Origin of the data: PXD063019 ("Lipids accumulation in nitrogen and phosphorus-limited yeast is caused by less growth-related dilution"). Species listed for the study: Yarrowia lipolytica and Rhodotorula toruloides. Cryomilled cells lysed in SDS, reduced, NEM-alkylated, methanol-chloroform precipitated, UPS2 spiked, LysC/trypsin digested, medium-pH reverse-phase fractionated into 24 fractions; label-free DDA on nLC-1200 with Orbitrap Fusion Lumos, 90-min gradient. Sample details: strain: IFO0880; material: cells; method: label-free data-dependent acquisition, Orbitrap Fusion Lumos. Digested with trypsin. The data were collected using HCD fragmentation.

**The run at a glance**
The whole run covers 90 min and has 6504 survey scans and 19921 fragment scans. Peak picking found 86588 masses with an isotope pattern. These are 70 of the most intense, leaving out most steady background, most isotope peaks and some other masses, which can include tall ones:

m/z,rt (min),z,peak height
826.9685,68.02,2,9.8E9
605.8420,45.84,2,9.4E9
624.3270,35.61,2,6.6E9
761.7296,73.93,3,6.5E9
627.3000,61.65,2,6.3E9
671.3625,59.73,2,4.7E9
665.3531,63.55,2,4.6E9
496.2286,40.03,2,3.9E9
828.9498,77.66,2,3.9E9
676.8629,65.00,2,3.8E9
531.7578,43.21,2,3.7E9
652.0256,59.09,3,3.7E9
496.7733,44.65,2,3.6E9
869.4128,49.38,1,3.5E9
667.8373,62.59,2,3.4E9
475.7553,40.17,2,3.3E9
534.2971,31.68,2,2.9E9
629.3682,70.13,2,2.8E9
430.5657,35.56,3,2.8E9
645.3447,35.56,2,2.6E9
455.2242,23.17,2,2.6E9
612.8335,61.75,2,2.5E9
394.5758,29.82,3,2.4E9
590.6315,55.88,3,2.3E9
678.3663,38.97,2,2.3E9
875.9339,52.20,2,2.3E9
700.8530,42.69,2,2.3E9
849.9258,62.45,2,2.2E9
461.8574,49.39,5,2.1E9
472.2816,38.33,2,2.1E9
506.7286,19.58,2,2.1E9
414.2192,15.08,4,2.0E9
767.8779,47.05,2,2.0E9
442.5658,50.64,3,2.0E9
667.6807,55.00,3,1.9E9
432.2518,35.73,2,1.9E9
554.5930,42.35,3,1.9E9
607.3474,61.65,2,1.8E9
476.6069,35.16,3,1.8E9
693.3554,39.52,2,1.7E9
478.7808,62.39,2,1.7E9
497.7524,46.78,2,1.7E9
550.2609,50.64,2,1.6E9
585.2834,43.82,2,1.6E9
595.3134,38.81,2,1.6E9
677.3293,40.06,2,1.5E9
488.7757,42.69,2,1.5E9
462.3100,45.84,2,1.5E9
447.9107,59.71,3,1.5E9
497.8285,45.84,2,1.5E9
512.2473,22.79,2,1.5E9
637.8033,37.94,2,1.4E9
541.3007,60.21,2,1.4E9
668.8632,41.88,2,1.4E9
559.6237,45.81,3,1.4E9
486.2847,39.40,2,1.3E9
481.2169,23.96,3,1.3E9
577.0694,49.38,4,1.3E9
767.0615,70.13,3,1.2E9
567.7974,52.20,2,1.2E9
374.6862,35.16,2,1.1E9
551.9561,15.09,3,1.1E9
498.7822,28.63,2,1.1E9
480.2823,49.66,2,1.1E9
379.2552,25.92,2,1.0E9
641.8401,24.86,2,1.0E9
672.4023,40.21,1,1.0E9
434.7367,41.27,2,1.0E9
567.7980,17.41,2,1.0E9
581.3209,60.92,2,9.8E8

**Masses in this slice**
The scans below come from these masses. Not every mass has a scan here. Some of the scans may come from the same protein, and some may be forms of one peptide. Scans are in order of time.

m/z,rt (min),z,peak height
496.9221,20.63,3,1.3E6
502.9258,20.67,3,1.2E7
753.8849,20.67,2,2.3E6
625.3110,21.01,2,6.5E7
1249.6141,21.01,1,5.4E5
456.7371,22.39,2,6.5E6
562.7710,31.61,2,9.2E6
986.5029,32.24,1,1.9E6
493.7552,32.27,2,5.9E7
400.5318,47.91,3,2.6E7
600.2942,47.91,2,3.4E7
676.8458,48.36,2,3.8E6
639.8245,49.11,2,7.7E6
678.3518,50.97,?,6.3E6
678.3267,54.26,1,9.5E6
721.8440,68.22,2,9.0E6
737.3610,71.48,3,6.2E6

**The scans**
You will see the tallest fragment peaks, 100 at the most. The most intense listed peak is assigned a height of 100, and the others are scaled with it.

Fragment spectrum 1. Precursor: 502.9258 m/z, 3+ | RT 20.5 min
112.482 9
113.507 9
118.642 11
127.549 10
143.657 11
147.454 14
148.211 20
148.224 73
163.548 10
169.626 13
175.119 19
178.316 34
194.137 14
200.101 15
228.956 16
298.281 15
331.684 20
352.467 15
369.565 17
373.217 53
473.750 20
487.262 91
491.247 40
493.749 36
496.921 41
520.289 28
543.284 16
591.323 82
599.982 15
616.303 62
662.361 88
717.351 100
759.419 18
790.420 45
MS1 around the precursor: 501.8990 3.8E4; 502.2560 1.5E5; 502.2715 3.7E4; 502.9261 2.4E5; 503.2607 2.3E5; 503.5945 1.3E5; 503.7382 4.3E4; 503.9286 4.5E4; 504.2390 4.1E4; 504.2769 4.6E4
Peaks accounted for:
| m/z | ion |
|---|---|
| 175.12 | y1 |
| 200.10 | internal AQ |
| 331.68 | b6++ |
| 373.22 | y3 |
| 487.26 | y4 |
| 496.92 | precursor-H2O+++ |
| 520.29 | b4 |
| 591.32 | b5 |
| 616.30 | y5 |
| 662.36 | b6 |
| 717.35 | y6 |
| 790.42 | b7 |
Proposed sequence: TRYVAAQTENPTR (high, 99%)

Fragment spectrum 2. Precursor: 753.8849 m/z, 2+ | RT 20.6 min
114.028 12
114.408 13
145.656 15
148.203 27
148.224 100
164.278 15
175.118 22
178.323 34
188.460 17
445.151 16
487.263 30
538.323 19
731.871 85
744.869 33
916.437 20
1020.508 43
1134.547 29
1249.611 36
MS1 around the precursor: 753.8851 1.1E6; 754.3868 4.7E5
Peaks accounted for:
| m/z | ion |
|---|---|
| 175.12 | y1 |
| 487.26 | y4 |
| 744.87 | precursor-H2O++ |
| 916.44 | y8 |
| 1020.51 | b9 |
| 1134.55 | b10 |
| 1249.61 | y11 |
Proposed sequence: TRYVAAQTENPTR (fairly high, 90%)

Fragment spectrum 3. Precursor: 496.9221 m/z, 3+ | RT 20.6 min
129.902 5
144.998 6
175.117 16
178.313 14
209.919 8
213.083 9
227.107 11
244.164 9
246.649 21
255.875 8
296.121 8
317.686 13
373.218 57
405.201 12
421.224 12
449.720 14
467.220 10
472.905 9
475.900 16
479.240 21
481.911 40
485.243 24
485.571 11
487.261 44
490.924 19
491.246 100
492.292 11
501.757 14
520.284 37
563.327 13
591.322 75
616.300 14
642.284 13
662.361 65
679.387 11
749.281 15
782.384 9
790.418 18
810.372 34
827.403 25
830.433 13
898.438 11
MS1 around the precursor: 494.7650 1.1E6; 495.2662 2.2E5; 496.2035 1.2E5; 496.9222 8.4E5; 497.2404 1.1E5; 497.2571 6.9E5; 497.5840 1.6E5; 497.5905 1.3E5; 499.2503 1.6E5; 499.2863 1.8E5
Relative to scan 2, this peptide measures about 18.01 Da lighter. Shared peaks include scan 2's y1 and y4. Moved by the same mass: scan 2's y8 to 898.44.
Peaks accounted for:
| m/z | ion |
|---|---|
| 175.12 | y1 |
| 373.22 | y3 |
| 405.20 | y7-H2O++ |
| 421.22 | b3 |
| 449.72 | y8++ |
| 485.24 | y9++ |
| 487.26 | y4 |
| 490.92 | precursor-H2O+++ |
| 491.25 | precursor-NH3+++ |
| 492.29 | a4 |
| 501.76 | b9++ |
| 520.28 | b4 |
| 563.33 | a5 |
| 591.32 | b5 |
| 616.30 | y5 |
| 662.36 | b6 |
| 790.42 | b7 |
| 810.37 | y7-NH3 |
| 827.40 | y7 |
| 898.44 | y8 |
Proposed sequence: TRYVAAQT[Dehydrated]ENPTR (fairly high, 85%) or something else (very low, 15%)

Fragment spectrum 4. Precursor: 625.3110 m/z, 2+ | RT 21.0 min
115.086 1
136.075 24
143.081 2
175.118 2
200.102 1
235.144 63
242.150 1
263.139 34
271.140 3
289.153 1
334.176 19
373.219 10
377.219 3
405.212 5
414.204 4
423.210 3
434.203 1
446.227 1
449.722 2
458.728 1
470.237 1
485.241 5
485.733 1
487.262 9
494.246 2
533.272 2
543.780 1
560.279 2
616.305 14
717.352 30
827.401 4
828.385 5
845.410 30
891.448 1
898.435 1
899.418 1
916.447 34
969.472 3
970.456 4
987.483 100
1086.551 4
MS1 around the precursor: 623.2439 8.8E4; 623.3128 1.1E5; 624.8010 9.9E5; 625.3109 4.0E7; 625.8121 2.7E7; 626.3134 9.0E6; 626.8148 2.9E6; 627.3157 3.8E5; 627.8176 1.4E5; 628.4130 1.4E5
Against scan 2, this peptide measures about 257.15 Da lighter. The peaks in common include scan 2's y1, y4 and y8.
Peaks accounted for:
| m/z | ion |
|---|---|
| 115.09 | internal AA-CO |
| 136.08 | imm Y |
| 143.08 | internal AA |
| 175.12 | y1 |
| 200.10 | internal AQ |
| 235.14 | a2 |
| 242.15 | internal VAA |
| 263.14 | b2 |
| 271.14 | internal AAQ |
| 334.18 | b3 |
| 373.22 | y3 |
| 377.22 | a4 |
| 405.21 | b4 |
| 414.20 | y7-H2O++ |
| 423.21 | y7++ |
| 449.72 | y8-H2O++ |
| 458.73 | y8++ |
| 470.24 | y4-NH3 |
| 485.24 | y9-H2O++ |
| 485.73 | y9-NH3++ |
| 487.26 | y4 |
| 494.25 | y9++ |
| 533.27 | b5 |
| 543.78 | y10++ |
| 616.31 | y5 |
| 717.35 | y6 |
| 827.40 | y7-H2O |
| 828.39 | y7-NH3 |
| 845.41 | y7 |
| 898.44 | y8-H2O |
| 899.42 | y8-NH3 |
| 916.45 | y8 |
| 969.47 | y9-H2O |
| 970.46 | y9-NH3 |
| 987.48 | y9 |
| 1086.55 | y10 |
Proposed sequence: YVAAQTENPTR (high, 99%)

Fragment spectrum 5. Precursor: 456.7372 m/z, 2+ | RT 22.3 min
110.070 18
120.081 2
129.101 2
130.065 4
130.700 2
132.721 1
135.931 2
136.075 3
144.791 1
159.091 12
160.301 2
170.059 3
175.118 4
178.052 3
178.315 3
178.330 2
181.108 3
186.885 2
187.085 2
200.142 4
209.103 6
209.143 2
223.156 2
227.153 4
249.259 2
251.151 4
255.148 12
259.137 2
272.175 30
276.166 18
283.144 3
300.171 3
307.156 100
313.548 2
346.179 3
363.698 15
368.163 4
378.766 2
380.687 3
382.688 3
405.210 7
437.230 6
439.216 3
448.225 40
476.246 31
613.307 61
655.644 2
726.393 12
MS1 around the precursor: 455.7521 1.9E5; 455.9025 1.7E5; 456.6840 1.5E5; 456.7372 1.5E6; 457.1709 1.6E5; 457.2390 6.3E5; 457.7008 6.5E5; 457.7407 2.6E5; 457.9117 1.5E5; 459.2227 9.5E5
Peaks accounted for:
| m/z | ion |
|---|---|
| 110.07 | imm H |
| 159.09 | imm W |
| 175.12 | y1 |
| 181.11 | internal HA-CO |
| 209.10 | internal HA |
| 223.16 | internal LH-CO |
| 251.15 | internal LH |
| 259.14 | y2-NH3 |
| 272.18 | a2 |
| 276.17 | y2 |
| 300.17 | b2 |
| 307.16 | y5++ |
| 363.70 | y6++ |
| 405.21 | y3 |
| 437.23 | b3 |
| 448.23 | precursor-NH3++ |
| 476.25 | y4 |
| 613.31 | y5 |
| 726.39 | y6 |
Proposed sequence: WLHAETR (high, 99%)

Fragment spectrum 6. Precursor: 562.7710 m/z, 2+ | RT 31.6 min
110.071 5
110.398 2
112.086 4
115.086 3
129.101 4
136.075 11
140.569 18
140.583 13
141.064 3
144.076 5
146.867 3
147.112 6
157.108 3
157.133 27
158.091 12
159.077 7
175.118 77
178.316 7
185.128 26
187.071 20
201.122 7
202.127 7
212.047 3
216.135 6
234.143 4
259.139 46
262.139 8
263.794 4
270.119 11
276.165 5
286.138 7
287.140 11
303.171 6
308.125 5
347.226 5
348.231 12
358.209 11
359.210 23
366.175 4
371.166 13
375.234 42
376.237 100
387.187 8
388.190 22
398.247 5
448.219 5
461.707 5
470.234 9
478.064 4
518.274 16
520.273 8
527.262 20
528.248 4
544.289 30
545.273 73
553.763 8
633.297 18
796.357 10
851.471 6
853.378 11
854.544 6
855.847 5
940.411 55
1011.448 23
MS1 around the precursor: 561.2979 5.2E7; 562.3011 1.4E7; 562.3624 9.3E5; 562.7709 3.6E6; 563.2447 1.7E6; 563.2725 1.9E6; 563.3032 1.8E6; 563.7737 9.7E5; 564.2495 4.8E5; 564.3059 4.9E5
Peaks accounted for:
| m/z | ion |
|---|---|
| 110.07 | imm H |
| 136.08 | imm Y |
| 157.13 | a2 |
| 185.13 | b2 |
| 270.12 | y2 |
| 308.13 | internal SGY |
| 371.17 | y3 |
| 461.71 | y8-H2O++ |
| 470.23 | y4 |
| 553.76 | precursor-H2O++ |
| 633.30 | y5 |
| 796.36 | y6 |
| 853.38 | y7 |
| 940.41 | y8 |
| 1011.45 | y9 |
Proposed sequence: IASGYYVTHN (high, 99%)

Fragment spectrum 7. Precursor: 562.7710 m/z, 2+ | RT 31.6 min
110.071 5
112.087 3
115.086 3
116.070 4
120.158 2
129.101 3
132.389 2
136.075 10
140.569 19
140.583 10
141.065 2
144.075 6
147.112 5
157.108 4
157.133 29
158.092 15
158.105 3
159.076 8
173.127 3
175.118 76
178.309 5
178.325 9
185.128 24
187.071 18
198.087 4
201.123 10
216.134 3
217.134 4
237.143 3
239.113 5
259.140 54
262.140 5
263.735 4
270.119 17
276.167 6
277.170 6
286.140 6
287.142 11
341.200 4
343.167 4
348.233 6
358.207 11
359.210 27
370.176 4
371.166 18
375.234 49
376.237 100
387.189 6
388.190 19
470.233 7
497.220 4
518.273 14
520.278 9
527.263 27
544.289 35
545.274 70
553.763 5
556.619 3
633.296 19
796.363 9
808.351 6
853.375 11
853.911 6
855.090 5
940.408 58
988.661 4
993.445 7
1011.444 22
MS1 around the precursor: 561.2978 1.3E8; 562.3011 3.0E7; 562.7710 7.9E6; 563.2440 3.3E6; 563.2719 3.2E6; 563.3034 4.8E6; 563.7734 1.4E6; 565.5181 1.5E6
The same precursor as scan 6 and at about the same time. Shared peaks include that scan's y2, y3, y4, y5, y6, y7, y8 and y9.
Peaks accounted for:
| m/z | ion |
|---|---|
| 110.07 | imm H |
| 136.08 | imm Y |
| 157.13 | a2 |
| 185.13 | b2 |
| 270.12 | y2 |
| 371.17 | y3 |
| 470.23 | y4 |
| 497.22 | y9-H2O++ |
| 553.76 | precursor-H2O++ |
| 633.30 | y5 |
| 796.36 | y6 |
| 853.38 | y7 |
| 940.41 | y8 |
| 993.45 | y9-H2O |
| 1011.44 | y9 |
Proposed sequence: IASGYYVTHN (high, 99%)

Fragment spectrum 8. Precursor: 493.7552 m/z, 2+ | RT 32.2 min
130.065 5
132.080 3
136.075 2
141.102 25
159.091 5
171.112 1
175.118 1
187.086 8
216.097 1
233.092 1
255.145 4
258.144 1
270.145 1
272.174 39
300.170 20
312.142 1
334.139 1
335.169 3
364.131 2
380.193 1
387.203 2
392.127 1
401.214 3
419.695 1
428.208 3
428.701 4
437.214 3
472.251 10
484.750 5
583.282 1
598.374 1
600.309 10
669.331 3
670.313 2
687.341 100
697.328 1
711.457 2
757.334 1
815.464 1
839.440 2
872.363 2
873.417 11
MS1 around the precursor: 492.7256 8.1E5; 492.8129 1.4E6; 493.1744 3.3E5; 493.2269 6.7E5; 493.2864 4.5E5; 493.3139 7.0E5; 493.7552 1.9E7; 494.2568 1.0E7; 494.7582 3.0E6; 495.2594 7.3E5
Peaks accounted for:
| m/z | ion |
|---|---|
| 159.09 | imm W |
| 175.12 | y1 |
| 216.10 | internal SQ |
| 255.15 | y2-NH3 |
| 272.17 | y2 |
| 300.17 | b2 |
| 335.17 | y6-H2O++ |
| 387.20 | b3 |
| 401.21 | y3 |
| 428.21 | y7-H2O++ |
| 428.70 | y7-NH3++ |
| 437.21 | y7++ |
| 472.25 | y4 |
| 484.75 | precursor-H2O++ |
| 583.28 | y5-NH3 |
| 600.31 | y5 |
| 669.33 | y6-H2O |
| 670.31 | y6-NH3 |
| 687.34 | y6 |
| 697.33 | b6-H2O |
| 873.42 | y7 |
Proposed sequence: LWSQAEPR (high, 99%)

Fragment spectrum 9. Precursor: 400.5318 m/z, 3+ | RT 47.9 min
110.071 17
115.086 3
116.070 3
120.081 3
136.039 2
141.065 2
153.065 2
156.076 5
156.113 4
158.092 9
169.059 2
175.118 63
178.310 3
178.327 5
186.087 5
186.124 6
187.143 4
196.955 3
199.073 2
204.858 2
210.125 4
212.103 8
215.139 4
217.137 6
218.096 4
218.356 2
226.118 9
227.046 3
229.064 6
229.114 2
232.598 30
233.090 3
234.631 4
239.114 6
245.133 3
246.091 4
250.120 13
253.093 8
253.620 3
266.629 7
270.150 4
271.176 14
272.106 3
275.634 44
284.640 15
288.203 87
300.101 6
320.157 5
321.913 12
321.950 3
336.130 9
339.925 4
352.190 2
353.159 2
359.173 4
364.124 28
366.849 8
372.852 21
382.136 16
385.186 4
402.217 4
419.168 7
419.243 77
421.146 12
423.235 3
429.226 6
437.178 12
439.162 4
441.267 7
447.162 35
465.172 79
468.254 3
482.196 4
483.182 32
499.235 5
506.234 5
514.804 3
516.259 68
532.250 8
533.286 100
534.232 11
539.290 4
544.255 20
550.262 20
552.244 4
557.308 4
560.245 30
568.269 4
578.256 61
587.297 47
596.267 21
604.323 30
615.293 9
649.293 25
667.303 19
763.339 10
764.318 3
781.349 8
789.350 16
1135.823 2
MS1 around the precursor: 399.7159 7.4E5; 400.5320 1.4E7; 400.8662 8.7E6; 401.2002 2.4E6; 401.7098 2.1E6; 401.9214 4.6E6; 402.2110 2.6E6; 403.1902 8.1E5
Peaks accounted for:
| m/z | ion |
|---|---|
| 110.07 | imm H |
| 158.09 | y1-NH3 |
| 175.12 | y1 |
| 186.09 | internal AN |
| 187.14 | internal TL-CO |
| 210.13 | y3++ |
| 215.14 | internal TL |
| 217.14 | internal ML-CO |
| 218.10 | internal NM-CO |
| 233.09 | b4-H2O++ |
| 239.11 | internal HT |
| 245.13 | internal ML |
| 246.09 | internal NM |
| 253.09 | internal DH |
| 271.18 | y2-NH3 |
| 288.20 | y2 |
| 359.17 | internal NML |
| 364.12 | b3-H2O |
| 382.14 | b3 |
| 402.22 | y3-NH3 |
| 419.24 | y3 |
| 423.24 | internal HTLA |
| 465.17 | b4-H2O |
| 483.18 | b4 |
| 516.26 | y4-NH3 |
| 533.29 | y4 |
| 568.27 | a5 |
| 578.26 | b5-H2O |
| 587.30 | y5-NH3 |
| 596.27 | b5 |
| 604.32 | y5 |
| 649.29 | b6-H2O |
| 667.30 | b6 |
| 763.34 | b7-H2O |
| 764.32 | b7-NH3 |
| 781.35 | b7 |
Proposed sequence: EDHTLANMLR (high, 99%)

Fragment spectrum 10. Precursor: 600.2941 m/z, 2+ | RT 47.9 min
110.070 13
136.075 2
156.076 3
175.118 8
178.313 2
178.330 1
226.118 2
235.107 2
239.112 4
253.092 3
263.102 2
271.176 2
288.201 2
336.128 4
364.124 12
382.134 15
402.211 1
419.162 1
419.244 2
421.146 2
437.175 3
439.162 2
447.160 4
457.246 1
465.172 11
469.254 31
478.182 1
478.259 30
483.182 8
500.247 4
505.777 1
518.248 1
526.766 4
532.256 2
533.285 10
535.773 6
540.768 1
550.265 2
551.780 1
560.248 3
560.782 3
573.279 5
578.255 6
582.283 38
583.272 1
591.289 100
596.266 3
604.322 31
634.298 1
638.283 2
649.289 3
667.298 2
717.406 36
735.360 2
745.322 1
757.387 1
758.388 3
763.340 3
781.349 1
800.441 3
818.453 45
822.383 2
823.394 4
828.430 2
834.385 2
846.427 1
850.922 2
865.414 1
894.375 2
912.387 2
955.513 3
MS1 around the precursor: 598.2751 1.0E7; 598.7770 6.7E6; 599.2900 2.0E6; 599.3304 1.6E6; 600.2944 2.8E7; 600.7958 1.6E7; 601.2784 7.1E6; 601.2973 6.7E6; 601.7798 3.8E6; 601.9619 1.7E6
Same neutral mass as scan 9, at another charge and at about the same time. Recurring here: that scan's b5, b6, b7, y1, y2, y3, y4 and y5.
Peaks accounted for:
| m/z | ion |
|---|---|
| 110.07 | imm H |
| 175.12 | y1 |
| 239.11 | internal HT |
| 253.09 | internal DH |
| 271.18 | y2-NH3 |
| 288.20 | y2 |
| 364.12 | b3-H2O |
| 382.13 | b3 |
| 402.21 | y3-NH3 |
| 419.24 | y3 |
| 465.17 | b4-H2O |
| 469.25 | y8-H2O++ |
| 478.26 | y8++ |
| 483.18 | b4 |
| 526.77 | y9-H2O++ |
| 533.29 | y4 |
| 535.77 | y9++ |
| 578.26 | b5-H2O |
| 591.29 | precursor-H2O++ |
| 596.27 | b5 |
| 604.32 | y5 |
| 649.29 | b6-H2O |
| 667.30 | b6 |
| 717.41 | y6 |
| 763.34 | b7-H2O |
| 781.35 | b7 |
| 800.44 | y7-H2O |
| 818.45 | y7 |
| 894.38 | b8-H2O |
| 912.39 | b8 |
| 955.51 | y8 |
Proposed sequence: EDHTLANMLR (high, 99%)

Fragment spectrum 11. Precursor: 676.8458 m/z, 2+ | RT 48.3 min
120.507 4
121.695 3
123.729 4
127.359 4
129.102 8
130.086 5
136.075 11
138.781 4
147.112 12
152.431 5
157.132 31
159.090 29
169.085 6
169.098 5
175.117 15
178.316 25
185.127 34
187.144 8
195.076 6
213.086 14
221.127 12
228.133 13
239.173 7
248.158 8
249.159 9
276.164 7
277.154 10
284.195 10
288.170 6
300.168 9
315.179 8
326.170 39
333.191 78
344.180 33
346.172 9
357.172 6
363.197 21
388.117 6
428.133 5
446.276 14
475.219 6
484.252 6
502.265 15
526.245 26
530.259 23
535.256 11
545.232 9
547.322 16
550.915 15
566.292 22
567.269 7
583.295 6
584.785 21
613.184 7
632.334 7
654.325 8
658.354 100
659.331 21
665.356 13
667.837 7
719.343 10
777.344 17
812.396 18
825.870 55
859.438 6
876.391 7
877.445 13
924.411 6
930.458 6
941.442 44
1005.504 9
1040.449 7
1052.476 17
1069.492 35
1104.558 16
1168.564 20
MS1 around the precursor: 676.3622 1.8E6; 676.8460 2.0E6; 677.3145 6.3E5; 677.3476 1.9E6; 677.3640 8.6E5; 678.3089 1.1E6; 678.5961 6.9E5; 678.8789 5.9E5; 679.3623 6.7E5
Peaks accounted for:
| m/z | ion |
|---|---|
| 129.10 | y1-H2O |
| 130.09 | y1-NH3 |
| 147.11 | y1 |
| 157.13 | a2 |
| 185.13 | b2 |
| 248.16 | y2 |
| 284.20 | b3 |
| 333.19 | y6++ |
| 526.25 | y9-H2O++ |
| 535.26 | y9++ |
| 566.29 | y5 |
| 584.79 | y10++ |
| 632.33 | y11-H2O++ |
| 665.36 | y6 |
| 667.84 | precursor-H2O++ |
| 812.40 | y7 |
| 924.41 | y8-NH3 |
| 941.44 | y8 |
| 1052.48 | y9-NH3 |
| 1069.49 | y9 |
| 1104.56 | y10-CH4SO |
| 1168.56 | y10 |
Proposed sequence: ALVQEM[Oxidation]VGNFTK (high, 99%)

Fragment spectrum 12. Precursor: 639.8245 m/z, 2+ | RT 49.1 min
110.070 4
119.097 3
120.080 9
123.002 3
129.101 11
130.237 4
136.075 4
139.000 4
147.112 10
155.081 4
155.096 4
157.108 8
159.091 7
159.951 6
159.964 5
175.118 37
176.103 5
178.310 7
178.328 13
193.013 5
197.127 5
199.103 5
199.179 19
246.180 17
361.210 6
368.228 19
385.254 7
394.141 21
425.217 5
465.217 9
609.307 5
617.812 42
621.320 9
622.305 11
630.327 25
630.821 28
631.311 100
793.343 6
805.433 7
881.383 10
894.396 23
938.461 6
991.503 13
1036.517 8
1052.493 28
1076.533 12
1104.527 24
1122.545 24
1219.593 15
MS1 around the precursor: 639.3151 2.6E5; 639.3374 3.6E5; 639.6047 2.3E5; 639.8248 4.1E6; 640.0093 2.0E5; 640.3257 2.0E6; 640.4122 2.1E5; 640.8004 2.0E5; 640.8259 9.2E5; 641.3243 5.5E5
Peaks accounted for:
| m/z | ion |
|---|---|
| 157.11 | y1-H2O |
| 159.09 | imm W |
| 175.12 | y1 |
| 368.23 | y3-NH3 |
| 385.25 | y3 |
| 630.82 | precursor-H2O++ |
| 631.31 | precursor-NH3++ |
| 793.34 | b6 |
| 805.43 | y7 |
| 894.40 | b7 |
| 991.50 | y8 |
| 1076.53 | a9 |
| 1104.53 | b9 |
| 1122.55 | y9 |
Proposed sequence: RMWSTMTPLR (fairly high, 95%)

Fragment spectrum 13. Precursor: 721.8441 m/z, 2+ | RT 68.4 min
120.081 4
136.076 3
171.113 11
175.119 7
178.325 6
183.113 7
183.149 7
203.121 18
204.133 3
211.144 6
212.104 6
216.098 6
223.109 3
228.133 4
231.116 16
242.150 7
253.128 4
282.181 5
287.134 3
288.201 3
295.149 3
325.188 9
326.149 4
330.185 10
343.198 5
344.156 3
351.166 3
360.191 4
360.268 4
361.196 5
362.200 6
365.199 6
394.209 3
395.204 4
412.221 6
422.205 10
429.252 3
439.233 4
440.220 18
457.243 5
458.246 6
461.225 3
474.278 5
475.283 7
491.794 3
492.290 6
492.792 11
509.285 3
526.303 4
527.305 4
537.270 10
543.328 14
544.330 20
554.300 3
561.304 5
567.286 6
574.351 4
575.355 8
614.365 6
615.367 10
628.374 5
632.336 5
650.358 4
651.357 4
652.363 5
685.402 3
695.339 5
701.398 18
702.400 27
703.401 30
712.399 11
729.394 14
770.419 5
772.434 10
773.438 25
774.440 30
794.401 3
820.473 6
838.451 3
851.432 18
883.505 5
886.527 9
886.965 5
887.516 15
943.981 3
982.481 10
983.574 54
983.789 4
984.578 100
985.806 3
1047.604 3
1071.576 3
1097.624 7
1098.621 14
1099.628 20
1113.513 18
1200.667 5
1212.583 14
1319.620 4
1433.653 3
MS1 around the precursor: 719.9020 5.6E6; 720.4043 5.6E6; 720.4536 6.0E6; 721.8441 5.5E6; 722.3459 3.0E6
Peaks accounted for:
| m/z | ion |
|---|---|
| 120.08 | imm F |
| 203.12 | a2 |
| 204.13 | y2 |
| 231.12 | b2 |
| 330.19 | b3 |
| 461.23 | b4 |
| 567.29 | y5 |
| 695.34 | y6 |
| 794.40 | y7 |
| 851.43 | y8 |
| 982.48 | y9 |
| 1113.51 | y10 |
| 1212.58 | y11 |
Proposed sequence: MVVMMGVQSFEGK (fairly high, 90%)

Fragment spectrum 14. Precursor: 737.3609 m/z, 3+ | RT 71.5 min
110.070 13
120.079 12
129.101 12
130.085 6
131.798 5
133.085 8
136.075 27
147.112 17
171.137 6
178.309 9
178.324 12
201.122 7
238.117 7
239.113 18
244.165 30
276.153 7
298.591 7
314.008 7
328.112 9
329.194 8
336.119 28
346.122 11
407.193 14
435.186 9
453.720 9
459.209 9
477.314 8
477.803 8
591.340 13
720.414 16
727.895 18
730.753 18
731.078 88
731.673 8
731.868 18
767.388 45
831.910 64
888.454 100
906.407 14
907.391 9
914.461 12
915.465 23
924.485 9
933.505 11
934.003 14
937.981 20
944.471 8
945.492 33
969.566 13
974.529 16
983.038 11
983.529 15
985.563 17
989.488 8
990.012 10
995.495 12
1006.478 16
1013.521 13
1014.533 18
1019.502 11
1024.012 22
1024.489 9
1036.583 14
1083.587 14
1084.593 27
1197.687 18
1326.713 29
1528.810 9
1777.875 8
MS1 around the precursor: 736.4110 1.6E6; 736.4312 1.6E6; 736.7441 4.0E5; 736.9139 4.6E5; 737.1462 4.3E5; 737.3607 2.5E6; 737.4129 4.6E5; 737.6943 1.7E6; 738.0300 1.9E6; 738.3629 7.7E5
Peaks accounted for:
| m/z | ion |
|---|---|
| 136.08 | imm Y |
| 336.12 | b3 |
| 407.19 | a4 |
| 435.19 | b4 |
| 591.34 | y4 |
| 731.87 | y12++ |
| 767.39 | y13++ |
| 831.91 | y14++ |
| 888.45 | y15++ |
| 937.98 | y16++ |
| 995.50 | y17++ |
| 1024.01 | y18++ |
Proposed sequence: YGDVLEATQDLEGLDYRPR (fairly high, 90%)

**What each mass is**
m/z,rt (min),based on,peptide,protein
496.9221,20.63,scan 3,TRYVAAQT[Dehydrated]ENPTR,RNA helicase (A0A2S9ZW09)
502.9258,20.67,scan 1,TRYVAAQTENPTR,RNA helicase (A0A2S9ZW09)
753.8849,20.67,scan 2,TRYVAAQTENPTR,RNA helicase (A0A2S9ZW09)
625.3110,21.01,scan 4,YVAAQTENPTR,RNA helicase (A0A2S9ZW09)
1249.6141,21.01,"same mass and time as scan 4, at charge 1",YVAAQTENPTR,RNA helicase (A0A2S9ZW09)
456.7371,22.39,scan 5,WLHAETR,RNA helicase (A0A2S9ZW09)
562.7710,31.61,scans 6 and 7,IASGYYVTHN,RNA helicase (A0A2S9ZW09)
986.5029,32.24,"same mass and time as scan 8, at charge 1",LWSQAEPR,RNA helicase (A0A2S9ZW09)
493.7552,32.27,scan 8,LWSQAEPR,RNA helicase (A0A2S9ZW09)
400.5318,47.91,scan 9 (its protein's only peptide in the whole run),EDHTLANMLR,DNA-directed RNA polymerase II (A0A0K3CST6) (rests on one peptide)
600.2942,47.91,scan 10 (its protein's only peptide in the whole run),EDHTLANMLR,DNA-directed RNA polymerase II (A0A0K3CST6) (rests on one peptide)
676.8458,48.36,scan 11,ALVQEM[Oxidation]VGNFTK,RNA helicase (A0A2S9ZW09)
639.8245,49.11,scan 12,RMWSTMTPLR,RNA helicase (A0A2S9ZW09)
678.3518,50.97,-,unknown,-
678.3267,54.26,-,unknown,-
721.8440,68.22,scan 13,MVVMMGVQSFEGK,RNA helicase (A0A2S9ZW09)
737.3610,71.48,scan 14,YGDVLEATQDLEGLDYRPR,RNA helicase (A0A2S9ZW09)

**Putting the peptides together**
- Scans 1, 2, 3, 4, 5, 6, 7, 8, 11, 12, 13 and 14: 9 peptides of RNA helicase (AAT19DRAFT_11595, A0A2S9ZW09). These scans cover residues 97-115, 589-600, 1030-1039, 1164-1173, 1318-1324, 1409-1416, 1517-1529 and 1703-1715 of its 2195 residues.